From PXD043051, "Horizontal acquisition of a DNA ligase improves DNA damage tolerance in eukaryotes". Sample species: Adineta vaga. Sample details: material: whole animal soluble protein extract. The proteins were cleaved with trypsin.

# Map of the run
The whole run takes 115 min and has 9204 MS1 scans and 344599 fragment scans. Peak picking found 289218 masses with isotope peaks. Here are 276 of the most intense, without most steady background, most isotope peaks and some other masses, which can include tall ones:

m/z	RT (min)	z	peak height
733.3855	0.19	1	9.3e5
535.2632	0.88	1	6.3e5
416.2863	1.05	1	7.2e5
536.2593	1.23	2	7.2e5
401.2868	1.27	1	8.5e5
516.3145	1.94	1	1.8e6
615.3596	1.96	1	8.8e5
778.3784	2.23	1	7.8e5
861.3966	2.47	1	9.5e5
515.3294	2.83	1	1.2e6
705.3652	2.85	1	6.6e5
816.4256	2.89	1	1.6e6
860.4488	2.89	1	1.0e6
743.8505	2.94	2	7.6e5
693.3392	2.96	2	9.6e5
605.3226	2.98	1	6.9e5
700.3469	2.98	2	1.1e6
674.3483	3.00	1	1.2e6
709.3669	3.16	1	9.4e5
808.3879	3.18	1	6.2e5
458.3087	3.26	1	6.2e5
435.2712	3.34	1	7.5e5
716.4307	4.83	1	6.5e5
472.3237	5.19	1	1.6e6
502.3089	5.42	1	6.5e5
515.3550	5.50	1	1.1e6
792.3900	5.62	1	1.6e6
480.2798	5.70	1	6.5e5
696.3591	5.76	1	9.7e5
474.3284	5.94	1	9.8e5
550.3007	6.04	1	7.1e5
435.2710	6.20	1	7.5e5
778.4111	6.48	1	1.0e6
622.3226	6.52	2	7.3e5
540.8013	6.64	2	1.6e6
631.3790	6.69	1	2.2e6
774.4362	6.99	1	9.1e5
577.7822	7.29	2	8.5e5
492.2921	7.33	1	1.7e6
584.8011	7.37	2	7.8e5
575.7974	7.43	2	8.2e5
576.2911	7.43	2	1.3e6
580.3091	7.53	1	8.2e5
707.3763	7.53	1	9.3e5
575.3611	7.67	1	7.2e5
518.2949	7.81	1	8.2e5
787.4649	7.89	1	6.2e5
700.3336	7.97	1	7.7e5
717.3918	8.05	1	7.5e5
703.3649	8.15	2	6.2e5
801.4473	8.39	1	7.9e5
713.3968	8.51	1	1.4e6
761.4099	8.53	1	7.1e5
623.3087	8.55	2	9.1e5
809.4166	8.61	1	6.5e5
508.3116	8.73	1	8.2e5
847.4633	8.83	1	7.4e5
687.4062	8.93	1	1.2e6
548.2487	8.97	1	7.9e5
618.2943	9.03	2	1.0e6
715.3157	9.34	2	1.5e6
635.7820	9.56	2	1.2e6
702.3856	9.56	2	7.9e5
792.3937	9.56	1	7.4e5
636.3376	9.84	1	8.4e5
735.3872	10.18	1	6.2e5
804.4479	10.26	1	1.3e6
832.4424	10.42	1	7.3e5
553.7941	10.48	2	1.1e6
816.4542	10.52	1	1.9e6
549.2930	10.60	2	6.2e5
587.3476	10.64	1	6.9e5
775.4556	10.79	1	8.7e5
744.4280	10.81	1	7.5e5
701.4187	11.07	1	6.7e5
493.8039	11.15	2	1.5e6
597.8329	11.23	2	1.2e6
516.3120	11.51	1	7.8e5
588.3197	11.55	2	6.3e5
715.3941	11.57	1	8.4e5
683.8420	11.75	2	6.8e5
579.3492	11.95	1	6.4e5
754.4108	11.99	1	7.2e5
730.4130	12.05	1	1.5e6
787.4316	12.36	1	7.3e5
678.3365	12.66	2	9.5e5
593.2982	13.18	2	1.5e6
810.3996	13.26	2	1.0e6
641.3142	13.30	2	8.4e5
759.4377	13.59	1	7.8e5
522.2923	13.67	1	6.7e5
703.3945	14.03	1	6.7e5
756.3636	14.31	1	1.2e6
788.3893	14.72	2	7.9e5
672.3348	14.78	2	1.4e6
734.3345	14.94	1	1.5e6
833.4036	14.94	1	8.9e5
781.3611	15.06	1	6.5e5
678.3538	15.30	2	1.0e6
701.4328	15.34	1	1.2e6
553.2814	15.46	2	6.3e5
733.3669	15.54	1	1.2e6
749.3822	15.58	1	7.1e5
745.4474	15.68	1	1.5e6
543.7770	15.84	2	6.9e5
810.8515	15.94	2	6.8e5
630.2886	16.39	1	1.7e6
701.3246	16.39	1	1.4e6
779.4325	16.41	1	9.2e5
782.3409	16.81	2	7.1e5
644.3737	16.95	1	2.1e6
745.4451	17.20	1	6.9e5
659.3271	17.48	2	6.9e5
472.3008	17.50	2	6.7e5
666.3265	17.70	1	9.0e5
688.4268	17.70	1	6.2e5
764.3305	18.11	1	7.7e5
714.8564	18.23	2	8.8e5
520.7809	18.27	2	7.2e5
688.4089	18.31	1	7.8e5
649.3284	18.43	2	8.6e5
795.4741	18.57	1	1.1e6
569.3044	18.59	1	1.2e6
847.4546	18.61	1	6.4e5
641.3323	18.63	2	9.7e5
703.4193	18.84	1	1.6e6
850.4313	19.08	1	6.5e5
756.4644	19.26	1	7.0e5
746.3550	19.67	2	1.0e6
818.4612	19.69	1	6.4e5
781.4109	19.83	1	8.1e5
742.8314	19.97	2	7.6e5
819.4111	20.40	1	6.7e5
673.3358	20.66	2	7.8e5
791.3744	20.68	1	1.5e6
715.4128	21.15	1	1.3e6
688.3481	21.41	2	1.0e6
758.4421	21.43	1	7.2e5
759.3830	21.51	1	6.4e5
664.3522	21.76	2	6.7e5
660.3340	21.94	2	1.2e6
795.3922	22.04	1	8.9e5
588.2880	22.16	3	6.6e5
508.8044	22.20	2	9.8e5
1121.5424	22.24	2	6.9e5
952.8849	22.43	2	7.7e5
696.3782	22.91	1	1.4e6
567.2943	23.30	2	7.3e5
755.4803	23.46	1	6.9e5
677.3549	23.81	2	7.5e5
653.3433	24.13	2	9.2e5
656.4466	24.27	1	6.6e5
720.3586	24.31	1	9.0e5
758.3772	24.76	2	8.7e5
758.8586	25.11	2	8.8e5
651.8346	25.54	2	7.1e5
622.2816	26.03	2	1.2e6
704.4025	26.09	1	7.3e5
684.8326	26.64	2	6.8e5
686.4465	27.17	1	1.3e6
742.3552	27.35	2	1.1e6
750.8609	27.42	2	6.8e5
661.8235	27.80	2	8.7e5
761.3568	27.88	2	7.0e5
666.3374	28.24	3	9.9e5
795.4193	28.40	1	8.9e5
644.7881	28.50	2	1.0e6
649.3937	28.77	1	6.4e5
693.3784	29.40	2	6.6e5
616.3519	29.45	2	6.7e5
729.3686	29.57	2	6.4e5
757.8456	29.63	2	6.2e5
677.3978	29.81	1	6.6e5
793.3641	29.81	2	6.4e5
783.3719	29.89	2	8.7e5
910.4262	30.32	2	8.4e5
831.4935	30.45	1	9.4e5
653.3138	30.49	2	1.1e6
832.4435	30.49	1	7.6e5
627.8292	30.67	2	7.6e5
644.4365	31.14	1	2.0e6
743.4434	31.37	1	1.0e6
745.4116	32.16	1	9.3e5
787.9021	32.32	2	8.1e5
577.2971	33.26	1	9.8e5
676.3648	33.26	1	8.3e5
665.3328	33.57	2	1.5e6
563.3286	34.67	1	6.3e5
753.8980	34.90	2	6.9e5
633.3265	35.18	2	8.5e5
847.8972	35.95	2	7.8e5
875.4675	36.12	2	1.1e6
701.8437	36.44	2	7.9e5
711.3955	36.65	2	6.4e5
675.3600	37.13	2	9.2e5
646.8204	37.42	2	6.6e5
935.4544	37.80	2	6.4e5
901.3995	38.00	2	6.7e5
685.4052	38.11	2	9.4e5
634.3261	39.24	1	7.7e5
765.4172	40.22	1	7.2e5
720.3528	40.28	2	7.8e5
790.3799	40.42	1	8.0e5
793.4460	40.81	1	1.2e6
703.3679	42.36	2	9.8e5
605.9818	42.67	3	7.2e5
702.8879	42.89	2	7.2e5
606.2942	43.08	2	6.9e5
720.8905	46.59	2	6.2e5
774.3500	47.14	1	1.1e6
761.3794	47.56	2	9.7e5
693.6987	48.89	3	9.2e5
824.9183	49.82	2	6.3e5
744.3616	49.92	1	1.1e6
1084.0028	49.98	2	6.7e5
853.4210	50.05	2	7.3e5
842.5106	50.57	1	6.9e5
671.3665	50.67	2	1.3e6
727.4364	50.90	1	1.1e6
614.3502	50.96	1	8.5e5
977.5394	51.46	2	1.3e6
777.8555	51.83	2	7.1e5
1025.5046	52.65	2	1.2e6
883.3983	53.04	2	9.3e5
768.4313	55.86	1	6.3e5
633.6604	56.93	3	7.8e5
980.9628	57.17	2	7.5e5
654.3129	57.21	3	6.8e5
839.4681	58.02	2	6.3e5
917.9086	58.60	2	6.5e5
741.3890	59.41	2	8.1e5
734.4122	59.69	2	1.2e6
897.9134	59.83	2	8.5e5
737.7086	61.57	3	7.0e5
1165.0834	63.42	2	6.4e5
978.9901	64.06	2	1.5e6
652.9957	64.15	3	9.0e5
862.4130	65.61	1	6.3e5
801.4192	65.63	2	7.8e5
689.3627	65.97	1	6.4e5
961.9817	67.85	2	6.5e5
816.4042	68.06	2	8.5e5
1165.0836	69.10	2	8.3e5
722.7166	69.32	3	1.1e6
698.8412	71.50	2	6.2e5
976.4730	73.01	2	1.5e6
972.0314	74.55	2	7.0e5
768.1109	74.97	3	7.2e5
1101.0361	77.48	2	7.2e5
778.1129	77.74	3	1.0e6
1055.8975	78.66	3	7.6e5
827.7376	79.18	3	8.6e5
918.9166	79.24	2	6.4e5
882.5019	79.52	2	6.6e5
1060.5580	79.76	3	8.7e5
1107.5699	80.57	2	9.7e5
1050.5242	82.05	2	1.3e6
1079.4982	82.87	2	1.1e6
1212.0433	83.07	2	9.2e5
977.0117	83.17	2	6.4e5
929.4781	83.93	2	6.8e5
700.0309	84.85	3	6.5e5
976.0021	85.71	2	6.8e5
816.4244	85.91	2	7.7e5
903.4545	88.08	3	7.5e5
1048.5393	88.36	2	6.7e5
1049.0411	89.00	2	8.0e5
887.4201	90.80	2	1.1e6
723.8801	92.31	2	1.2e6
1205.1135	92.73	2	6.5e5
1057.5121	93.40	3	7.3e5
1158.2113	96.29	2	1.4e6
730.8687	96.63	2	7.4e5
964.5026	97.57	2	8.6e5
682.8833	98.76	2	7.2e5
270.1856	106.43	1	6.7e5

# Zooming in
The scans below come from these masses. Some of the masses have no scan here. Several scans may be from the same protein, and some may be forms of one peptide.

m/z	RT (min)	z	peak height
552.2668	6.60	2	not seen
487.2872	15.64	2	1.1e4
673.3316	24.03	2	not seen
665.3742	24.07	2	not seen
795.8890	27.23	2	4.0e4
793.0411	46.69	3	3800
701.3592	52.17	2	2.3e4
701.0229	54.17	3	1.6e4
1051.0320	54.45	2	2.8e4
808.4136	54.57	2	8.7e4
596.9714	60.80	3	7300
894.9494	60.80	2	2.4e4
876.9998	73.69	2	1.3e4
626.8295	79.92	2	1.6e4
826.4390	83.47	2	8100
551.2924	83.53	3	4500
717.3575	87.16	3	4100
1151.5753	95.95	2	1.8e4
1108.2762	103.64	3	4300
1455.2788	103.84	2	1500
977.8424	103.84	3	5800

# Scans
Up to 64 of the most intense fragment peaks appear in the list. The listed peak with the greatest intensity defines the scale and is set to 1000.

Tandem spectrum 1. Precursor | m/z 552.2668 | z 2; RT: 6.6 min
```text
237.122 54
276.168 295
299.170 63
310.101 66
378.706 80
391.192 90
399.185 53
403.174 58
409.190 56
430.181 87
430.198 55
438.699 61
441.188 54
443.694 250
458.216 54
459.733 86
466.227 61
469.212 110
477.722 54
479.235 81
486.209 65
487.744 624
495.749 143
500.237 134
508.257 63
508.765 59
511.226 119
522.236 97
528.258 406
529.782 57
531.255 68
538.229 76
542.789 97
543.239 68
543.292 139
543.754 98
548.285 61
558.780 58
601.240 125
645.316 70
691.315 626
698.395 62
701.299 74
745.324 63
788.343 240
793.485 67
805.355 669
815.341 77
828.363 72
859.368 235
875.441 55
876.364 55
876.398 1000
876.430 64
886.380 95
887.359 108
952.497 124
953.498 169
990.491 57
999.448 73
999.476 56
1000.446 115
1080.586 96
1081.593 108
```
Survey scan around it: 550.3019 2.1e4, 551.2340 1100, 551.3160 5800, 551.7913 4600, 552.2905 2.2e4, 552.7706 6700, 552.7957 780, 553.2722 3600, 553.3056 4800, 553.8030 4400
Assignments:
- 276.168: y2
- 299.170: b3
- 391.192: y3
- 430.181: y7-NH3++
- 438.699: y7++
- 486.209: internal-ANYH
- 511.226: y4-NH3
- 528.258: y4
- 543.754: prec-NH3++
- 691.315: y5
- 788.343: y6-NH3
- 805.355: y6
- 828.363: b7
- 859.368: y7-NH3
- 876.398: y7
Candidates, best first:
#1 NLANYHDTR 99%
From: Histone H2A (EDS130_LOCUS3061, A0A813QF60, Adineta ricciae)

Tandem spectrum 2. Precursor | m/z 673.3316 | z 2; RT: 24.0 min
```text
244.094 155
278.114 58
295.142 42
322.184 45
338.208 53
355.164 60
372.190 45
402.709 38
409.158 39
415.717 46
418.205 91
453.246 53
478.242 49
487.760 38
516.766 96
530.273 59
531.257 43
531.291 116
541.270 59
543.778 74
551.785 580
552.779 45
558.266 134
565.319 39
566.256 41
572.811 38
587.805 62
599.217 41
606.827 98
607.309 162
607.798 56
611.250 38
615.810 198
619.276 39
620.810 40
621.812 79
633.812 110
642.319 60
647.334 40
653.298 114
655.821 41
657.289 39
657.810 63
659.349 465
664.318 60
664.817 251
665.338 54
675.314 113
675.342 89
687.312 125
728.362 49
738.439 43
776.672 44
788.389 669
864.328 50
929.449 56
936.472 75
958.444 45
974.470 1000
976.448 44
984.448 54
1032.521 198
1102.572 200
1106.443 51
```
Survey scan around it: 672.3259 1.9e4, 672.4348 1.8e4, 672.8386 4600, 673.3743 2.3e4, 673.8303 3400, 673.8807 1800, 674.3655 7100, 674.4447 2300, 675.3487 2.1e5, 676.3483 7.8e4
Assignments:
- 244.094: b2
- 355.164: b3-NH3
- 372.190: b3
- 418.205: y3
- 530.273: a4
- 531.291: y4
- 551.785: y8++
- 558.266: b4
- 607.309: y9-NH3++
- 615.810: y9++
- 642.319: y5-NH3
- 659.349: y5
- 664.318: prec-H2O++
- 664.817: prec-NH3++
- 687.312: b5
- 788.389: y6
- 974.470: y7
- 1102.572: y8
Candidates, best first:
#1 DQKWEQIQDR 99%
From: Uncharacterized protein (IZO911_LOCUS12699, A0A814A4S6, Adineta steineri)

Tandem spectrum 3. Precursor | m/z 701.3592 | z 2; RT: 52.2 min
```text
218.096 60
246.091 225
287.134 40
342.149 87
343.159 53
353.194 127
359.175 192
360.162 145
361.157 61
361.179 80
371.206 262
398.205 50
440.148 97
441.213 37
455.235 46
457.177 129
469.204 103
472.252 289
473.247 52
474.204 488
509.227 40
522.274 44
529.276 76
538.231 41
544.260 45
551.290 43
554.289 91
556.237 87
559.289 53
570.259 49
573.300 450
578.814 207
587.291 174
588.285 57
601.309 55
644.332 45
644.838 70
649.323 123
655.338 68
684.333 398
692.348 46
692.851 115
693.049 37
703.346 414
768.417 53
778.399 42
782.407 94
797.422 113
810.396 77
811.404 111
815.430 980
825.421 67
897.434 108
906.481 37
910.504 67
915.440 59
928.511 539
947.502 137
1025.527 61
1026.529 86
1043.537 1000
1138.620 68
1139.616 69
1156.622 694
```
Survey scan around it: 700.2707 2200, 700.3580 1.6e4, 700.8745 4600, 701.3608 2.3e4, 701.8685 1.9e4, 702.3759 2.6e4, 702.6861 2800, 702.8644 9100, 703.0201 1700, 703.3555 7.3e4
Assignments:
- 218.096: a2
- 246.091: b2
- 342.149: b3-NH3
- 343.159: y6-NH3++
- 353.194: y3-H2O
- 359.175: b3
- 360.162: internal-MLD
- 371.206: y3
- 457.177: b4-NH3
- 469.204: internal-ETTH
- 472.252: y4
- 474.204: b4
- 522.274: y9++
- 559.289: a5
- 570.259: b5-NH3
- 573.300: y5
- 578.814: y10++
- 587.291: b5
- 644.332: y11++
- 644.838: y11++ 13C
- 684.333: y6-H2O
- 692.348: prec-H2O++
- 797.422: y7-H2O
- 811.404: b7-H2O
- 815.430: y7
- 910.504: y8-H2O
- 928.511: y8
- 1025.527: y9-H2O
- 1043.537: y9
- 1138.620: y10-H2O
- 1139.616: y10-H2O 13C
- 1156.622: y10
Candidates, best first:
#1 NMLDLIETTHSK 99%
From: Histone H2A (EDS130_LOCUS3061, A0A813QF60, Adineta ricciae)

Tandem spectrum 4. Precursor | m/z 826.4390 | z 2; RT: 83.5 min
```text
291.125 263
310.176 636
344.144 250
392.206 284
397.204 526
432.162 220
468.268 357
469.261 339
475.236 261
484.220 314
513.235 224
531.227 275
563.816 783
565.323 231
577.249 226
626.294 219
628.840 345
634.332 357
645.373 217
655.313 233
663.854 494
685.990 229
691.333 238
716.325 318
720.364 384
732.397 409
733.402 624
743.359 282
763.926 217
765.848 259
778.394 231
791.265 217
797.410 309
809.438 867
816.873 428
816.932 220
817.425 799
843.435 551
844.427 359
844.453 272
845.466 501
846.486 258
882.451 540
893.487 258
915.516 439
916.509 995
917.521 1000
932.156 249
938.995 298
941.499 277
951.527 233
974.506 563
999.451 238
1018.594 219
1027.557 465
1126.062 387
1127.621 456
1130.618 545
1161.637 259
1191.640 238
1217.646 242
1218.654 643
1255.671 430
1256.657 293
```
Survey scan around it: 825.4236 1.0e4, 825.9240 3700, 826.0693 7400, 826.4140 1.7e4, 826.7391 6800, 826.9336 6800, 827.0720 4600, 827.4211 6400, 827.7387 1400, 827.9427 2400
Assignments:
- 310.176: y2
- 397.204: y3
- 563.816: b10++
- 809.438: y7
- 817.425: prec-H2O++
- 843.435: b7
- 1027.557: b9
- 1255.671: b11
Candidates, best first:
#1 RPVDFIDALVESYK 90%
From: Uncharacterized protein (IZO911_LOCUS12699, A0A814A4S6, Adineta steineri)

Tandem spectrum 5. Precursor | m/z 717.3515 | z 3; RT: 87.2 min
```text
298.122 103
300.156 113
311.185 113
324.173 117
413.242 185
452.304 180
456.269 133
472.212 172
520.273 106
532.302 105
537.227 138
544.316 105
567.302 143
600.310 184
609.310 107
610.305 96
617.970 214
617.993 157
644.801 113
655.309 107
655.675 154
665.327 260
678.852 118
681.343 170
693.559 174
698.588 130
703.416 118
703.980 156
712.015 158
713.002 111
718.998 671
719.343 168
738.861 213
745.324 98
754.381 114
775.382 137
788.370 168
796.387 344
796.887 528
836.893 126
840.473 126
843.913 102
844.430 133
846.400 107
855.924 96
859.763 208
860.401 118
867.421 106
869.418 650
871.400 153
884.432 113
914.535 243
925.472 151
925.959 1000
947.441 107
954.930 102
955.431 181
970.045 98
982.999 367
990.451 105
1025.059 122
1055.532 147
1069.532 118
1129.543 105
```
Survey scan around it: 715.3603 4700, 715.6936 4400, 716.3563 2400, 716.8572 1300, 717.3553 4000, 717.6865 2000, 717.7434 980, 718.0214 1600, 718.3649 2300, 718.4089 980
Assignments:
- 300.156: b3
- 413.242: b4
- 609.310: y5
- 665.327: y11++
- 738.861: y12++
- 869.418: y14++
- 871.400: y7
- 884.432: b15-H2O++
- 925.959: y15++
- 1055.532: y9
Candidates, best first:
#1 DALIFNFHHALFDFPSMK 90%
From: PKS/mFAS DH domain-containing protein (IZO911_LOCUS29056, A0A814WUG4, Adineta steineri)

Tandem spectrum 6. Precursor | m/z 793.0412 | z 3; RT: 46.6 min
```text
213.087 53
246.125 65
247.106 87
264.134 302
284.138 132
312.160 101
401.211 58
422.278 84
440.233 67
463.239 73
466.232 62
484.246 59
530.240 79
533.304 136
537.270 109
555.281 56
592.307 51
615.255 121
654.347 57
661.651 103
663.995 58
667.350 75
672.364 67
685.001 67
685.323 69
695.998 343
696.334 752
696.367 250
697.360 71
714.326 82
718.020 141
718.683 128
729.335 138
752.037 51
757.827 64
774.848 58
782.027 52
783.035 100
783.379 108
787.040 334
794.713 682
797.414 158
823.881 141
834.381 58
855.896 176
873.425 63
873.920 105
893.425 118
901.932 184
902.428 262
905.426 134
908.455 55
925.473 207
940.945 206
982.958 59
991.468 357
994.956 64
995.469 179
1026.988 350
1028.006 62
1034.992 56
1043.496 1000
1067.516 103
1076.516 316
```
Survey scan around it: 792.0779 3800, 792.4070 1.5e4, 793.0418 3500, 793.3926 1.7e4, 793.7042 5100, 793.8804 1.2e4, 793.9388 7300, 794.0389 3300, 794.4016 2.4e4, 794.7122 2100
Assignments:
- 264.134: a2
- 422.278: y3
- 440.233: internal-PWGV
- 530.240: y8-H2O++
- 615.255: b5-NH3
- 695.998: y17+++
- 696.334: y17+++ 13C
- 714.326: b6-NH3
- 787.040: prec-H2O+++
- 823.881: y13++
- 834.381: y6
- 873.425: y14++
- 873.920: y14++ 13C
- 893.425: y15-NH3++
- 901.932: y15++
- 902.428: y15++ 13C
- 994.956: y16++
- 1034.992: y17-NH3++
- 1043.496: y17++
Candidates, best first:
#1 QYPWGVVQVENENHC[Carbamidomethyl]DFKK 90%
From: Histone H2A (EDS130_LOCUS3061, A0A813QF60, Adineta ricciae)

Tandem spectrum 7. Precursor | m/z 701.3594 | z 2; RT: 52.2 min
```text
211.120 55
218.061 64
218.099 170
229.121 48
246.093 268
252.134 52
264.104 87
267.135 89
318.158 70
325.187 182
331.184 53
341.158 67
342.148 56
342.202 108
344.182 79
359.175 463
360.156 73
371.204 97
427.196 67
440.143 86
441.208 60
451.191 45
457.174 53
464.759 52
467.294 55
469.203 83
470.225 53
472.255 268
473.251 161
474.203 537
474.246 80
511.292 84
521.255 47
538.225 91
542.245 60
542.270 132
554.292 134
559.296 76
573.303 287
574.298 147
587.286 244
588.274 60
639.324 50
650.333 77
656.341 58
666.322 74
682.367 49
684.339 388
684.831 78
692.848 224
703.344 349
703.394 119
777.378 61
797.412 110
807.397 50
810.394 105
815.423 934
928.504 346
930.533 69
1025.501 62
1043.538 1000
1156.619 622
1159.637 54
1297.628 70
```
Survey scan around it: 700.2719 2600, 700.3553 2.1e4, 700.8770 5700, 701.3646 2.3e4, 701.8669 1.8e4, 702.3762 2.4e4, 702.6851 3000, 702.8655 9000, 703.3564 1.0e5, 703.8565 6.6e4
The same precursor as scan 3 and at about the same time. Shared peaks include scan 3's b5, y3, y4, y5, y7, y8, y9 and y10.
Assignments:
- 218.099: a2
- 246.093: b2
- 331.184: a3
- 342.148: b3-NH3
- 342.202: internal-LDL
- 344.182: internal-IET
- 359.175: b3
- 371.204: y3
- 427.196: internal-TTHS
- 457.174: b4-NH3
- 464.759: y8++
- 469.203: internal-ETTH
- 472.255: y4
- 474.203: b4
- 573.303: y5
- 587.286: b5
- 682.367: b6-H2O
- 684.339: y6-H2O
- 692.848: prec-NH3++
- 797.412: y7-H2O
- 815.423: y7
- 928.504: y8
- 1043.538: y9
- 1156.619: y10
Candidates, best first:
#1 NMLDLIETTHSK 99%
From: Histone H2A (EDS130_LOCUS3061, A0A813QF60, Adineta ricciae)

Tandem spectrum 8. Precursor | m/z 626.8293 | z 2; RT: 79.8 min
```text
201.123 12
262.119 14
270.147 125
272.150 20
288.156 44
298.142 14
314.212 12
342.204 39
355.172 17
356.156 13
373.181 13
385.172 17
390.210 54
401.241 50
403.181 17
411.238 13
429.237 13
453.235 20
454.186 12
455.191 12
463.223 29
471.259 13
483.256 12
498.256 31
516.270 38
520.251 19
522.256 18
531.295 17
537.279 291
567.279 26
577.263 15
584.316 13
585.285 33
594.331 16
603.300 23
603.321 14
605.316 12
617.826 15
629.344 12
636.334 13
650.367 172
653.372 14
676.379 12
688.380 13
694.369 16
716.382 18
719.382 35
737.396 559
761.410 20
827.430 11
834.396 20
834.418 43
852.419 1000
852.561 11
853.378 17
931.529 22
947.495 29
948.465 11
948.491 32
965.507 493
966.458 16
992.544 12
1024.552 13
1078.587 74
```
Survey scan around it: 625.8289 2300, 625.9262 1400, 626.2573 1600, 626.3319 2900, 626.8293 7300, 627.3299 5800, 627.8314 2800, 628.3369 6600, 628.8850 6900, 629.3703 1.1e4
Assignments:
- 201.123: internal-SL
- 262.119: internal-FN
- 270.147: b3-H2O
- 288.156: b3
- 342.204: internal-LLD
- 373.181: y3-NH3
- 390.210: y3
- 401.241: b4
- 429.237: internal-SLLD
- 483.256: y8++
- 498.256: b5-H2O
- 516.270: b5
- 520.251: y4-NH3
- 537.279: y4
- 585.285: b6-H2O
- 603.300: b6
- 617.826: prec-H2O++
- 650.367: y5
- 716.382: b7
- 719.382: y6-H2O
- 737.396: y6
- 834.418: y7-H2O
- 852.419: y7
- 947.495: y8-H2O
- 948.491: y8-H2O 13C
- 965.507: y8
- 1078.587: y9
Candidates, best first:
#1 SSLLDSLFNTR 99%
From: Histone H2A (EDS130_LOCUS3061, A0A813QF60, Adineta ricciae)

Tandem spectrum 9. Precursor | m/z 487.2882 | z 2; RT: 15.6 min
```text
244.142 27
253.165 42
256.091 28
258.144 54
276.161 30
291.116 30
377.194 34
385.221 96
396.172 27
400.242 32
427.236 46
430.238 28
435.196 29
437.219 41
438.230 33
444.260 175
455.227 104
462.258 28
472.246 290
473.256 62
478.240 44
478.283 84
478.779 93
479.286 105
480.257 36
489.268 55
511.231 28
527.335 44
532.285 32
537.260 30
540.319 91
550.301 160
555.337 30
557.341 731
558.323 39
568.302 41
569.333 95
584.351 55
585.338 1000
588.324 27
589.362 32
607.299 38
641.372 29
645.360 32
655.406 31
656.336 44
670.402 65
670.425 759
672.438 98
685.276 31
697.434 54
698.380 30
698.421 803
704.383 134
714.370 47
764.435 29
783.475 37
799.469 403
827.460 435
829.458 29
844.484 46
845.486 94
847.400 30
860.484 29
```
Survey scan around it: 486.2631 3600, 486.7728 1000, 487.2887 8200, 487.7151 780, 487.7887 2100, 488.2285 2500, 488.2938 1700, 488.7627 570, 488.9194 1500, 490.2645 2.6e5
Assignments:
- 253.165: b2-NH3
- 258.144: y2-H2O
- 385.221: b3
- 444.260: a4
- 455.227: b4-NH3
- 472.246: b4
- 478.283: prec-H2O++
- 478.779: prec-NH3++
- 557.341: a5
- 568.302: b5-NH3
- 585.338: b5
- 589.362: y5
- 670.425: a6
- 698.421: b6
- 704.383: y6
- 799.469: a7
- 827.460: b7
- 860.484: y7
Candidates, best first:
#1 LRDSLIEK 95%
From: Histone H2A (EDS130_LOCUS3061, A0A813QF60, Adineta ricciae)

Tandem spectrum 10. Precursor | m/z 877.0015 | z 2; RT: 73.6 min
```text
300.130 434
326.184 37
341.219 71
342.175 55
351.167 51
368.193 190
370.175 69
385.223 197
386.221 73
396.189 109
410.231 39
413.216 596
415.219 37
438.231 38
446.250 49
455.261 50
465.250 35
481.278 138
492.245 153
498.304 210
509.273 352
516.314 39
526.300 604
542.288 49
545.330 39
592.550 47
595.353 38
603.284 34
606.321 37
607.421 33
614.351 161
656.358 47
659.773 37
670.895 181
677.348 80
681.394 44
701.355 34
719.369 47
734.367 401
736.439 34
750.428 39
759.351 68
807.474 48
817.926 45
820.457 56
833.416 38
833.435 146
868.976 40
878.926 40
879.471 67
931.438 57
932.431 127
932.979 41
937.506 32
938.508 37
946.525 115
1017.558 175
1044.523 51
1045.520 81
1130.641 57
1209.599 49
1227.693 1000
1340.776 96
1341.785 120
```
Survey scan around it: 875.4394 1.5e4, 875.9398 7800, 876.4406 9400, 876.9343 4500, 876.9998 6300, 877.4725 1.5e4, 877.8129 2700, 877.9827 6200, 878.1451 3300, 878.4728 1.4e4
Assignments:
- 300.130: b3
- 341.219: internal-NLL
- 342.175: internal-NNL
- 385.223: a4
- 396.189: b4-NH3
- 413.216: b4
- 455.261: internal-NNLL
- 465.250: y9-NH3++
- 498.304: a5
- 526.300: b5
- 606.321: b6-NH3
- 614.351: y12++
- 670.895: y13++
- 677.348: y6
- 734.367: y7
- 736.439: b7
- 807.474: b8
- 833.435: y8
- 946.525: y9
- 1017.558: y10
- 1130.641: y11
- 1227.693: y12
- 1340.776: y13
- 1341.785: y13 13C
Candidates, best first:
#1 ANNLLPLAIVGSNETVK 99%
From: Histone H2A (EDS130_LOCUS3061, A0A813QF60, Adineta ricciae)

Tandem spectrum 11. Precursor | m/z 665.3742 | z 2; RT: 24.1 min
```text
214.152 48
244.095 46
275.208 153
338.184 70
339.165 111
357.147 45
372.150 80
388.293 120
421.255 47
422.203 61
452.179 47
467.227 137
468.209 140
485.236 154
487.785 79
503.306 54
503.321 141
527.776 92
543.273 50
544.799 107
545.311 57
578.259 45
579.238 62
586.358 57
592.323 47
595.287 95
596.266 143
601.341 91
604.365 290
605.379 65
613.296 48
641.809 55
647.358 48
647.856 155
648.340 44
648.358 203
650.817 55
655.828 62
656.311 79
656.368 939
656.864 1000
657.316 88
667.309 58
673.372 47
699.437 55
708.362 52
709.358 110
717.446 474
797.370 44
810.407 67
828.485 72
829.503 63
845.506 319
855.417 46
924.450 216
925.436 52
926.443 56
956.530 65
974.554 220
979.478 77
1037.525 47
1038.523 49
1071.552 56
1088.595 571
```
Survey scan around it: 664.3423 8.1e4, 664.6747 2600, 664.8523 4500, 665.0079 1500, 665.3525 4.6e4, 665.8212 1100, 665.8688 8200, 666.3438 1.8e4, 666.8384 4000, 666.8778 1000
Assignments:
- 214.152: a2
- 244.095: internal-NE
- 275.208: y2
- 338.184: b3-H2O
- 339.165: b3-NH3
- 372.150: internal-NEQ
- 388.293: y3
- 467.227: b4-H2O
- 468.209: b4-NH3
- 485.236: b4
- 487.785: y8++
- 503.321: y4
- 544.799: y9++
- 586.358: y5-H2O
- 592.323: b10++
- 595.287: b5-H2O
- 596.266: b5-NH3
- 601.341: y10++
- 604.365: y5
- 613.296: b5
- 656.368: prec-H2O++
- 656.864: prec-NH3++
- 699.437: y6-H2O
- 708.362: b6-H2O
- 709.358: b6-NH3
- 717.446: y6
- 810.407: b7-NH3
- 828.485: y7-NH3
- 845.506: y7
- 924.450: b8-H2O
- 925.436: b8-NH3
- 926.443: b8-NH3 13C
- 956.530: y8-H2O
- 974.554: y8
- 1037.525: b9-H2O
- 1038.523: b9-NH3
- 1071.552: y9-NH3
- 1088.595: y9
Candidates, best first:
#1 QINEQLTDIKK 99%
From: Histone H2A (EDS130_LOCUS3061, A0A813QF60, Adineta ricciae)

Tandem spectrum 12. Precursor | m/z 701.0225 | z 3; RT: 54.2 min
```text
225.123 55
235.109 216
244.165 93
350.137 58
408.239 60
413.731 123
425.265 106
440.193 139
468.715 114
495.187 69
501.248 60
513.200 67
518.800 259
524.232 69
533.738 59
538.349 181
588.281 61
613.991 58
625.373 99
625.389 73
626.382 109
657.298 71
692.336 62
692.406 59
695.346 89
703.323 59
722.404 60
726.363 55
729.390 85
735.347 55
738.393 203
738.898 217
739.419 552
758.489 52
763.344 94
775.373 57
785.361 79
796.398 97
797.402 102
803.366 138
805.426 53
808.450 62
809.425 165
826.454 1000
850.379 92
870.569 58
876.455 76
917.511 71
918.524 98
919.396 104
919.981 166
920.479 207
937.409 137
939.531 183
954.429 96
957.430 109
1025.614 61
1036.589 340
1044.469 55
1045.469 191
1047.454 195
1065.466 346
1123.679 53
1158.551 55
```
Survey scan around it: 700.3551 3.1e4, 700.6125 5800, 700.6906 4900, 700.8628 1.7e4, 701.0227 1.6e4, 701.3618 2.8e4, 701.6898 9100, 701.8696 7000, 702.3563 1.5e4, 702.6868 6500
Assignments:
- 235.109: internal-SF
- 408.239: y3-NH3
- 413.731: y7++
- 425.265: y3
- 440.193: internal-HSSQ
- 495.187: b4-H2O
- 513.200: b4
- 518.800: y9++
- 524.232: b9-H2O++
- 538.349: y4
- 625.373: y5
- 695.346: prec-NH3+++
- 722.404: y6-NH3
- 729.390: y13-H2O++
- 735.347: a6
- 738.393: y13++
- 738.898: y13++ 13C
- 739.419: y6
- 763.344: b6
- 808.450: y7-H2O
- 809.425: y7-NH3
- 826.454: y7
- 850.379: b7
- 919.396: b8-H2O
- 937.409: b8
- 939.531: y8
- 1036.589: y9
- 1047.454: b9-H2O
- 1065.466: b9
Candidates, best first:
#1 DYSFIHSSQPLSNSIHLR 99%
From: Uncharacterized protein (IZO911_LOCUS12699, A0A814A4S6, Adineta steineri)

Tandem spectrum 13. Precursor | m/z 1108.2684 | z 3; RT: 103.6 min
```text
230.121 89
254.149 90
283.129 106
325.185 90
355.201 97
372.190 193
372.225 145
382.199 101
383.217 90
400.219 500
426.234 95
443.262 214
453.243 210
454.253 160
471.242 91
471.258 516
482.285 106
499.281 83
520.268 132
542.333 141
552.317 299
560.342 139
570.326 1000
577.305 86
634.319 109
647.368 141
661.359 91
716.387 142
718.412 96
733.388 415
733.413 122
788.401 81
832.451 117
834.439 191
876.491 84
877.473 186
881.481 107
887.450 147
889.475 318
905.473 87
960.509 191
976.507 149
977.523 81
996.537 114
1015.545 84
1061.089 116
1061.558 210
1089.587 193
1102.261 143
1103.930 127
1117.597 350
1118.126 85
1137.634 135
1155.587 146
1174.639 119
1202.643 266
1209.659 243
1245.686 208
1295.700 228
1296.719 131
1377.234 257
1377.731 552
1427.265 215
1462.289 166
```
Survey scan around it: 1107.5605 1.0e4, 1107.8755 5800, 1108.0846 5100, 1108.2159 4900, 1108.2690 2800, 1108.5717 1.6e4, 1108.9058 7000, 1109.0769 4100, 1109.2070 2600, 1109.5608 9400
Assignments:
- 372.225: a5
- 400.219: b5
- 443.262: a6
- 453.243: b6-H2O
- 471.242: internal-EVLE
- 471.258: b6
- 542.333: y4-H2O
- 552.317: b7-H2O
- 560.342: y4
- 570.326: b7
- 647.368: y5
- 718.412: y6
- 733.388: b8
- 832.451: y7
- 834.439: b9
- 877.473: a10
- 887.450: b10-H2O
- 889.475: y8
- 905.473: b10
- 960.509: y9
- 976.507: b11
- 996.537: y18++
- 1089.587: b12
- 1102.261: prec-H2O+++
- 1117.597: y20++
- 1202.643: y11
- 1209.659: y22++
- 1295.700: y24++
- 1377.234: y25++
- 1377.731: y25++ 13C
- 1462.289: y27++
Candidates, best first:
#1 VGATAAVYTAAILEYLTAEVLELAGNASK[Carbamidomethyl]DLK 65%
#2 VGATAAVYTAAILEYLTAEVLELAGNASKDLK[Carbamidomethyl] 5%
Localization is not certain.
From: Histone H2A (EDS130_LOCUS3061, A0A813QF60, Adineta ricciae), if the peptide is right

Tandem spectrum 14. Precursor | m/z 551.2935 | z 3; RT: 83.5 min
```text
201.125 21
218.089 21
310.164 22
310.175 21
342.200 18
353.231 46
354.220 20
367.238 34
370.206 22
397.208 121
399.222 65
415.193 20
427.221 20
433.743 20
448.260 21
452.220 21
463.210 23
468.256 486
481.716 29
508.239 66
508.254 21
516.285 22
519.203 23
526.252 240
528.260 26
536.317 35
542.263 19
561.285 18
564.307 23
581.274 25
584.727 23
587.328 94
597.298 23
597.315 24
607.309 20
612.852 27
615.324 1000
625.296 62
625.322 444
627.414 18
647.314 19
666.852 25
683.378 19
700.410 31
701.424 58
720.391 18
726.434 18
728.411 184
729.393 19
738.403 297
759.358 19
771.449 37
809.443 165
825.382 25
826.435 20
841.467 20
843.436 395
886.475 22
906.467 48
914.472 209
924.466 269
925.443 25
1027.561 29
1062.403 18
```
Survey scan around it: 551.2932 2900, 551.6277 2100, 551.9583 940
Same neutral mass as scan 4, at another charge and at about the same time. Recurring here: that scan's b7, b9, y2, y3 and y7.
Assignments:
- 310.175: y2
- 342.200: internal-LVE
- 353.231: b3
- 397.208: y3
- 399.222: internal-DALV
- 468.256: b4
- 508.239: y4-H2O
- 526.252: y4
- 587.328: a5
- 597.315: b5-H2O
- 607.309: y5-H2O
- 615.324: b5
- 625.322: y5
- 700.410: a6
- 720.391: y6-H2O
- 728.411: b6
- 738.403: y6
- 809.443: y7
- 826.435: prec++
- 843.436: b7
- 886.475: a8
- 906.467: y8-H2O
- 914.472: b8
- 924.466: y8
- 1027.561: b9
Candidates, best first:
#1 RPVDFIDALVESYK 99%
From: Uncharacterized protein (IZO911_LOCUS12699, A0A814A4S6, Adineta steineri)

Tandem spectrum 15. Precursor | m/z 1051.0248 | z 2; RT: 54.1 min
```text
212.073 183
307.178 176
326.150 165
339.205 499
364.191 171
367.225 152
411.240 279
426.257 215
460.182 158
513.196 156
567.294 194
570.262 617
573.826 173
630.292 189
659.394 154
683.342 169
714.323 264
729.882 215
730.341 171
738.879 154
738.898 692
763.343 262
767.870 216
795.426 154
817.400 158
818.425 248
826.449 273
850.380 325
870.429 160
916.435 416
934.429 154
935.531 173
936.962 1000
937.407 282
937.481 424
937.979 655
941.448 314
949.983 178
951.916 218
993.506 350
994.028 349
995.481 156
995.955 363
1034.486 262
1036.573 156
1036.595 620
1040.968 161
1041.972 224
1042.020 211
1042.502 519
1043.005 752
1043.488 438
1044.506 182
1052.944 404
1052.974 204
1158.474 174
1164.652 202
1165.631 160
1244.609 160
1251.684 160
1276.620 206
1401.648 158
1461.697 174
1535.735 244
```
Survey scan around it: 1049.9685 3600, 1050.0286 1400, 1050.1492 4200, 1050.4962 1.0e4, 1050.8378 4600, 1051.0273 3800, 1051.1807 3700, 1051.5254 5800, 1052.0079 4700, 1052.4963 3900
Same neutral mass as scan 12, in a different charge state and at about the same time. The peaks in common include that scan's b4, b6, b7, b8, y7 and y9.
Assignments:
- 339.205: internal-QPL
- 513.196: b4
- 573.826: y10-H2O++
- 729.882: y13-NH3++
- 730.341: b13-NH3++
- 763.343: b6
- 826.449: y7
- 850.380: b7
- 937.407: b8
- 993.506: y17++
- 1036.595: y9
- 1042.020: prec-H2O++
- 1042.502: prec-NH3++
- 1043.005: prec-NH3++ 13C
- 1164.652: y10
- 1251.684: y11
Candidates, best first:
#1 DYSFIHSSQPLSNSIHLR 90%
From: Uncharacterized protein (IZO911_LOCUS12699, A0A814A4S6, Adineta steineri)

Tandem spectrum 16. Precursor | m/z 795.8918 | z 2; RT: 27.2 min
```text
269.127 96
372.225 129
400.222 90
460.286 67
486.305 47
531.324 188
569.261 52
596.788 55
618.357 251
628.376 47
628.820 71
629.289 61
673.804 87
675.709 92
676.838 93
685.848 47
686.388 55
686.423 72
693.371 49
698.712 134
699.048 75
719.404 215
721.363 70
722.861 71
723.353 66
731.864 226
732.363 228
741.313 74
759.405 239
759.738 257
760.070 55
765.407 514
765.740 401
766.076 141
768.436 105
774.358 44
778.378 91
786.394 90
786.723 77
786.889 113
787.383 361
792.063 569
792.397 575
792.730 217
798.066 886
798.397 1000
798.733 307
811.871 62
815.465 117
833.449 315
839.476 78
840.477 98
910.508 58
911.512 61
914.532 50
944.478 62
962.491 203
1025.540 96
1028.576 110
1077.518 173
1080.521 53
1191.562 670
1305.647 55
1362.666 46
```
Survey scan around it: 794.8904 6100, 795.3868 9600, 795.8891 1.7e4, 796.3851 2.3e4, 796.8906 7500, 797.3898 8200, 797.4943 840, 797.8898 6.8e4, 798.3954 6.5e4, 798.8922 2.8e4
Assignments:
- 269.127: b4-H2O
- 372.225: a5
- 400.222: b5
- 460.286: y4
- 531.324: y5
- 618.357: y6
- 629.289: b7
- 719.404: y7
- 722.861: y14-H2O++
- 723.353: y14-NH3++
- 731.864: y14++
- 732.363: y14++ 13C
- 741.313: b8-NH3
- 786.889: prec-H2O++
- 787.383: prec-NH3++
- 833.449: y8
- 944.478: y9-H2O
- 962.491: y9
- 1077.518: y10
- 1191.562: y11
Candidates, best first:
#1 GATGINDENTSATIAR 99%
From: a variant or close relative of Uncharacterized protein (IZO911_LOCUS12699, A0A814A4S6, Adineta steineri)

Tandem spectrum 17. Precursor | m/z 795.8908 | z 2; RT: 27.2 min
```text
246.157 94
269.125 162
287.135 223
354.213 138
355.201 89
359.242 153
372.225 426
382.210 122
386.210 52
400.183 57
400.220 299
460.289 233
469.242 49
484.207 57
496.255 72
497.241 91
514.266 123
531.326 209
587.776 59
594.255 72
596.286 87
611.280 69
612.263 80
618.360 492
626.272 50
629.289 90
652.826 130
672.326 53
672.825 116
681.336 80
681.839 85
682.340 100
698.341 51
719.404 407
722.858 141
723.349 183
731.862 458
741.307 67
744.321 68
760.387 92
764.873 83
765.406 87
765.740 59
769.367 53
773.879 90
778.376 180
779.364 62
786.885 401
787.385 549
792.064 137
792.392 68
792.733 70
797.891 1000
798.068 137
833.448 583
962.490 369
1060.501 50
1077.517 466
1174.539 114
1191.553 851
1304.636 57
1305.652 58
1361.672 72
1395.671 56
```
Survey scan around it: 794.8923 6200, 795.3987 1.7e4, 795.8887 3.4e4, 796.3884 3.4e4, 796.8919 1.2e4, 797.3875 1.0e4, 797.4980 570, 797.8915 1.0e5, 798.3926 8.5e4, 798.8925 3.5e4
The same precursor as scan 16 and at about the same time. Shared peaks include that scan's y5, y6, y7, y8, y9, y10, y11 and y14++.
Assignments:
- 246.157: y2
- 269.125: b4-H2O
- 287.135: b4
- 359.242: y3
- 372.225: a5
- 382.210: b5-H2O
- 400.183: internal-GIND
- 400.220: b5
- 460.289: y4
- 496.255: b6-H2O
- 497.241: b6-NH3
- 514.266: b6
- 531.326: y5
- 587.776: y11-NH3++
- 596.286: y11++
- 611.280: b7-H2O
- 612.263: b7-NH3
- 618.360: y6
- 629.289: b7
- 652.826: y12++
- 672.326: y13-H2O++
- 672.825: y13-NH3++
- 681.336: y13++
- 681.839: y13++ 13C
- 682.340: y13++ 13C2
- 719.404: y7
- 722.858: y14-H2O++
- 723.349: y14-NH3++
- 731.862: y14++
- 741.307: b8-NH3
- 786.885: prec-H2O++
- 787.385: prec-NH3++
- 833.448: y8
- 962.490: y9
- 1060.501: y10-NH3
- 1077.517: y10
- 1174.539: y11-NH3
- 1191.553: y11
- 1304.636: y12
- 1361.672: y13
Candidates, best first:
#1 GATGINDENTSATIAR 99%
From: a variant or close relative of Uncharacterized protein (IZO911_LOCUS12699, A0A814A4S6, Adineta steineri)

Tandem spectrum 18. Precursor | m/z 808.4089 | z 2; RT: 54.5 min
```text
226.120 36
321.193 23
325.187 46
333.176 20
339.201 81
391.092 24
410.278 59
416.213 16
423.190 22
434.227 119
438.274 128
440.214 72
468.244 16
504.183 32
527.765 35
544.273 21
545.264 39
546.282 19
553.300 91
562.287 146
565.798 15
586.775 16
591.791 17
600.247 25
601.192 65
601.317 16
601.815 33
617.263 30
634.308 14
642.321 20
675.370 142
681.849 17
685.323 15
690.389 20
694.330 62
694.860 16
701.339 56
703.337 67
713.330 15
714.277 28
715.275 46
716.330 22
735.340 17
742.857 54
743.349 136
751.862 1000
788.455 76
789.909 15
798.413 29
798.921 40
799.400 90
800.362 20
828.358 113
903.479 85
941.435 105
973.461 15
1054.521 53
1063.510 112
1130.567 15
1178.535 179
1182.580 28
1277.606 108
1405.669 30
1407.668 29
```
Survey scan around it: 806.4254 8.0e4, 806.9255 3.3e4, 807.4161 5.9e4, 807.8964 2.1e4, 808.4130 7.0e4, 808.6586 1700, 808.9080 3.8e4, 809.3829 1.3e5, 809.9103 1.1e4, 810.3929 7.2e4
Assignments:
- 325.187: b3
- 410.278: a4
- 438.274: b4
- 553.300: b5
- 685.323: y11-H2O++
- 694.330: y11++
- 1277.606: b11
Candidates, best first:
#1 LNPIDEDHQSKYR selected as M+1 25%
From: Uncharacterized protein (IZO911_LOCUS12699, A0A814A4S6, Adineta steineri), if the peptide is right

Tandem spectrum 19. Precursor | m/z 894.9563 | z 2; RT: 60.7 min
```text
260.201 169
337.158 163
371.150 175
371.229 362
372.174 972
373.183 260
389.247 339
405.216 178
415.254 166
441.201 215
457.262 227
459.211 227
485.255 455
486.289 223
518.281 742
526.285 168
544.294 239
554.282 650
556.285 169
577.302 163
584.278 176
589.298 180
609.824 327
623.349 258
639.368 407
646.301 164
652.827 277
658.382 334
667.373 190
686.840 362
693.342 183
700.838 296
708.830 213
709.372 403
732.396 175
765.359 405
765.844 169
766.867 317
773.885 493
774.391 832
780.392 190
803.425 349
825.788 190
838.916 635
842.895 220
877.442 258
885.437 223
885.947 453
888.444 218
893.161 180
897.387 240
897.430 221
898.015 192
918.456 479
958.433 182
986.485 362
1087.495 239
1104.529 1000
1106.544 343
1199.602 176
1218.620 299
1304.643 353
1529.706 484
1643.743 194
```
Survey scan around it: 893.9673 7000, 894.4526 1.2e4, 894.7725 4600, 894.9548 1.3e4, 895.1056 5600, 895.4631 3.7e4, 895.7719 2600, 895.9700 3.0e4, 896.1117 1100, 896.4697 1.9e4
Assignments:
- 260.201: y2
- 371.229: y3-H2O
- 372.174: b3
- 457.262: a4
- 459.211: internal-EELS
- 485.255: b4
- 518.281: y4
- 554.282: b5-H2O
- 652.827: y10++
- 667.373: b6-H2O
- 700.838: b11++
- 709.372: y11++
- 765.359: b12++
- 773.885: y12++
- 774.391: y12++ 13C
- 803.425: y6
- 885.947: prec-H2O++
- 918.456: y7
- 986.485: b8
- 1087.495: y8-NH3
- 1104.529: y8
- 1199.602: y9-H2O
- 1304.643: y10
- 1529.706: b12
Candidates, best first:
#1 LEELSLWDREEELK 99%
From: Uncharacterized protein (IZO911_LOCUS12699, A0A814A4S6, Adineta steineri)

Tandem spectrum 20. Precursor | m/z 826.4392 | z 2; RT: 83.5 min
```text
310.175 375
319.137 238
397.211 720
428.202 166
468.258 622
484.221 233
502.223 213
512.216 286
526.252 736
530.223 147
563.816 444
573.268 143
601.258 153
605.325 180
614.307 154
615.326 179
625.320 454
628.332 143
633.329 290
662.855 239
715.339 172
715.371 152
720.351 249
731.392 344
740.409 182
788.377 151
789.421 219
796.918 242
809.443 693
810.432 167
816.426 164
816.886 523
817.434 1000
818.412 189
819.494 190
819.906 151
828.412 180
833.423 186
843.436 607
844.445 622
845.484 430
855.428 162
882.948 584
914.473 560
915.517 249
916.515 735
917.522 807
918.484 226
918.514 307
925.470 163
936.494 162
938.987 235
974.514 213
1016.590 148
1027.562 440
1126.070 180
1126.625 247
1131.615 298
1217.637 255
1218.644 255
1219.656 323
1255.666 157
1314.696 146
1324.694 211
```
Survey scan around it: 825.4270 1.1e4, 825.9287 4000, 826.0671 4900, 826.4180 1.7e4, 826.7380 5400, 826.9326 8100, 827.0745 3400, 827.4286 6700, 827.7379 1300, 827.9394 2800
The same precursor as scan 4 and at about the same time. Shared peaks include scan 4's b7, b9, b10++, b11, y2, y3 and y7.
Assignments:
- 310.175: y2
- 397.211: y3
- 468.258: b4
- 526.252: y4
- 563.816: b10++
- 615.326: b5
- 625.320: y5
- 628.332: b11++
- 662.855: b12-H2O++
- 809.443: y7
- 817.434: prec-H2O++
- 843.436: b7
- 844.445: b7 13C
- 914.473: b8
- 1027.562: b9
- 1126.625: b10
- 1255.666: b11
- 1324.694: b12-H2O
Candidates, best first:
#1 RPVDFIDALVESYK 99%
From: Uncharacterized protein (IZO911_LOCUS12699, A0A814A4S6, Adineta steineri)

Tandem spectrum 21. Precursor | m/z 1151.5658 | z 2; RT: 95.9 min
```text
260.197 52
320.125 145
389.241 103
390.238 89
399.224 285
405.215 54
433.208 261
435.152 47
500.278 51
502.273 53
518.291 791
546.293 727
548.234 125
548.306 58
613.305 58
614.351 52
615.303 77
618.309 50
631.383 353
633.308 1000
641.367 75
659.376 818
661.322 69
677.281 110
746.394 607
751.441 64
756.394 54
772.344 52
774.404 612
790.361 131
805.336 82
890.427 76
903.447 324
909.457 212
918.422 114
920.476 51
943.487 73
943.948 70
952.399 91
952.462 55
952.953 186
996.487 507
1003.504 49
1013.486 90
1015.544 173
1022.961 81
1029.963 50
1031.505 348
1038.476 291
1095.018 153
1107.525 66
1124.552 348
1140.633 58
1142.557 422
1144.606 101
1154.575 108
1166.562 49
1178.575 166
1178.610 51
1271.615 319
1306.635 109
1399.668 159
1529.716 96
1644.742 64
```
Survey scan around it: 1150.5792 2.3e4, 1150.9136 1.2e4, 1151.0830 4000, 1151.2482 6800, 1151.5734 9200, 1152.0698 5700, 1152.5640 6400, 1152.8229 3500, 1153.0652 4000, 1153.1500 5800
Assignments:
- 260.197: y2
- 320.125: internal-GDF
- 389.241: y3
- 399.224: b4
- 433.208: internal-IGDF
- 546.293: b5
- 615.303: y5-H2O
- 631.383: a6
- 633.308: y5
- 641.367: b6-H2O
- 659.376: b6
- 746.394: y6
- 756.394: b7-H2O
- 774.404: b7
- 903.447: b8
- 909.457: y7
- 943.948: y15-NH3++
- 952.462: y15++
- 996.487: y8
- 1003.504: a9
- 1013.486: b9-H2O
- 1029.963: y17-NH3++
- 1031.505: b9
- 1038.476: y17++
- 1095.018: y18++
- 1107.525: y9-NH3
- 1124.552: y9
- 1142.557: prec-H2O++
- 1178.575: b10
- 1271.615: y10
- 1306.635: b11
- 1399.668: y11
Candidates, best first:
#1 IIGDFIDEQFQSYLDEELK 99%
From: Histone H2A (EDS130_LOCUS3061, A0A813QF60, Adineta ricciae)

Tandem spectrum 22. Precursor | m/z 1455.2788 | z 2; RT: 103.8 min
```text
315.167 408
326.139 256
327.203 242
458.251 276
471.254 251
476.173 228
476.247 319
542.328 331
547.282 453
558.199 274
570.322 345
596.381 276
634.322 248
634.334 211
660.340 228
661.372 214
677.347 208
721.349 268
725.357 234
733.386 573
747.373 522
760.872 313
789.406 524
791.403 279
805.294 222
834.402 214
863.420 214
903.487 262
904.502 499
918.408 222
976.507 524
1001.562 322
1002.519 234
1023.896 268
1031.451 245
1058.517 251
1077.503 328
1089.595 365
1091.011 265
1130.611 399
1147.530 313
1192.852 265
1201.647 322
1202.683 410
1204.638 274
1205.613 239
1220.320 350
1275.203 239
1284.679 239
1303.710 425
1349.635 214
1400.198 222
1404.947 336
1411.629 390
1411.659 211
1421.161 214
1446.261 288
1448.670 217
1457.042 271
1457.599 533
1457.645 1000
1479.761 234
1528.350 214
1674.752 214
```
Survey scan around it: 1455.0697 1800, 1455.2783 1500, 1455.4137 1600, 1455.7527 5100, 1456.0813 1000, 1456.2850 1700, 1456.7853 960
Assignments:
- 315.167: internal-ATAA
- 471.254: b6
- 476.247: y5
- 542.328: a7
- 547.282: y6
- 570.322: b7
- 733.386: b8
- 789.406: y8
- 976.507: b11
- 1001.562: y10
- 1089.595: b12
- 1130.611: y11
- 1201.647: y12
- 1202.683: b13
- 1284.679: y13-H2O
- 1446.261: prec-H2O++
Candidates, best first:
#1 VGATAAVYTAAILEYLTAEVLELAGNASK 90%
From: Histone H2A (EDS130_LOCUS3061, A0A813QF60, Adineta ricciae)

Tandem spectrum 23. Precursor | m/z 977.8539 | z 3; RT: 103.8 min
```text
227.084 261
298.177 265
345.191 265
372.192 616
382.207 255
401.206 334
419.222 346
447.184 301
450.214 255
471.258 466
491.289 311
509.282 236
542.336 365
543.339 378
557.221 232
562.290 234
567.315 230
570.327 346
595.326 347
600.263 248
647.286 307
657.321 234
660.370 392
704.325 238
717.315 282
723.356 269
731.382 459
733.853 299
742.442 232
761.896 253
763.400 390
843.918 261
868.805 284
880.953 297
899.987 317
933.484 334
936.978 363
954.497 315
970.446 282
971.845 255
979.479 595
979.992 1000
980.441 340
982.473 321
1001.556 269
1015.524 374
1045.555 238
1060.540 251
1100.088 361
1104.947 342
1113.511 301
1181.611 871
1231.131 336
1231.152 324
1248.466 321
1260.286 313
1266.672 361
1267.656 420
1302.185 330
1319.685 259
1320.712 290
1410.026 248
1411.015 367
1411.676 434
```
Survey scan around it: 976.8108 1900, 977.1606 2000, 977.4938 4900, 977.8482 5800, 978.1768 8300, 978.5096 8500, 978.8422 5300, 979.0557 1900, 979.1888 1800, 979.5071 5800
Assignments:
- 382.207: b5-H2O
- 401.206: internal-TAEV
- 419.222: y4
- 471.258: b6
- 570.327: b7
- 660.370: y7
- 971.845: prec-H2O+++
- 1001.556: y10
- 1100.088: y21++
- 1181.611: y22++
- 1231.152: y23++
- 1266.672: y24++
- 1302.185: y25++
Candidates, best first:
#1 VGATAAVYTAAILEYLTAEVLELAGNASK plus a sodium ion in place of a proton (+21.982 Da), site not determined 40%
From: Histone H2A (EDS130_LOCUS3061, A0A813QF60, Adineta ricciae), if the peptide is right

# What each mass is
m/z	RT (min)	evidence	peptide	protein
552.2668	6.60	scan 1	NLANYHDTR	Histone H2A (A0A813QF60)
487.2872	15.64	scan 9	LRDSLIEK	Histone H2A (A0A813QF60)
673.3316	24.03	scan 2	DQKWEQIQDR	Uncharacterized protein (A0A814A4S6)
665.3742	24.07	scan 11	QINEQLTDIKK	Histone H2A (A0A813QF60)
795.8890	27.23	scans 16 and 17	GATGINDENTSATIAR	a variant or close relative of Uncharacterized protein (A0A814A4S6)
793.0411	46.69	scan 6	QYPWGVVQVENENHC[Carbamidomethyl]DFKK	Histone H2A (A0A813QF60)
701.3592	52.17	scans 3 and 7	NMLDLIETTHSK	Histone H2A (A0A813QF60)
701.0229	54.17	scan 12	DYSFIHSSQPLSNSIHLR	Uncharacterized protein (A0A814A4S6)
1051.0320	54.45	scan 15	DYSFIHSSQPLSNSIHLR	Uncharacterized protein (A0A814A4S6)
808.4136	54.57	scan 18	LNPIDEDHQSKYR selected as M+1 (only a guess)	Uncharacterized protein (A0A814A4S6), if the peptide is right
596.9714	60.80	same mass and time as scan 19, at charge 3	LEELSLWDREEELK	Uncharacterized protein (A0A814A4S6)
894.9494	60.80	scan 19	LEELSLWDREEELK	Uncharacterized protein (A0A814A4S6)
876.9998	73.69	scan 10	ANNLLPLAIVGSNETVK	Histone H2A (A0A813QF60)
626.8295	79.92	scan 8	SSLLDSLFNTR	Histone H2A (A0A813QF60)
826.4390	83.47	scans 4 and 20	RPVDFIDALVESYK	Uncharacterized protein (A0A814A4S6)
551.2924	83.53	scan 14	RPVDFIDALVESYK	Uncharacterized protein (A0A814A4S6)
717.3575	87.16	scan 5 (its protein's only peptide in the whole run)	DALIFNFHHALFDFPSMK	PKS/mFAS DH domain-containing protein (A0A814WUG4) (rests on one peptide)
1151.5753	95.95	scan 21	IIGDFIDEQFQSYLDEELK	Histone H2A (A0A813QF60)
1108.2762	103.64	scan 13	VGATAAVYTAAILEYLTAEVLELAGNASK[Carbamidomethyl]DLK (uncertain)	Histone H2A (A0A813QF60), if the peptide is right
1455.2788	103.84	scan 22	VGATAAVYTAAILEYLTAEVLELAGNASK	Histone H2A (A0A813QF60)
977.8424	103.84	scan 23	VGATAAVYTAAILEYLTAEVLELAGNASK + a sodium ion in place of a proton (+21.982 Da) (site open) (only a guess)	Histone H2A (A0A813QF60), if the peptide is right

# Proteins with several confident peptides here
- Scans 1, 3, 6, 7, 8, 9, 10, 11, 21 and 22: 9 peptides of Histone H2A (EDS130_LOCUS3061, A0A813QF60, Adineta ricciae). These scans cover residues 38-48, 99-117, 121-129, 211-227, 237-275, 344-354 and 507-535 of its 599 residues. Scans 13 and 23 may belong here too.
- Scans 2, 4, 12, 14, 15, 16, 17, 19 and 20: 5 peptides of Uncharacterized protein (IZO911_LOCUS12699, A0A814A4S6, Adineta steineri) or of its close relatives. Scan 18 may belong here too.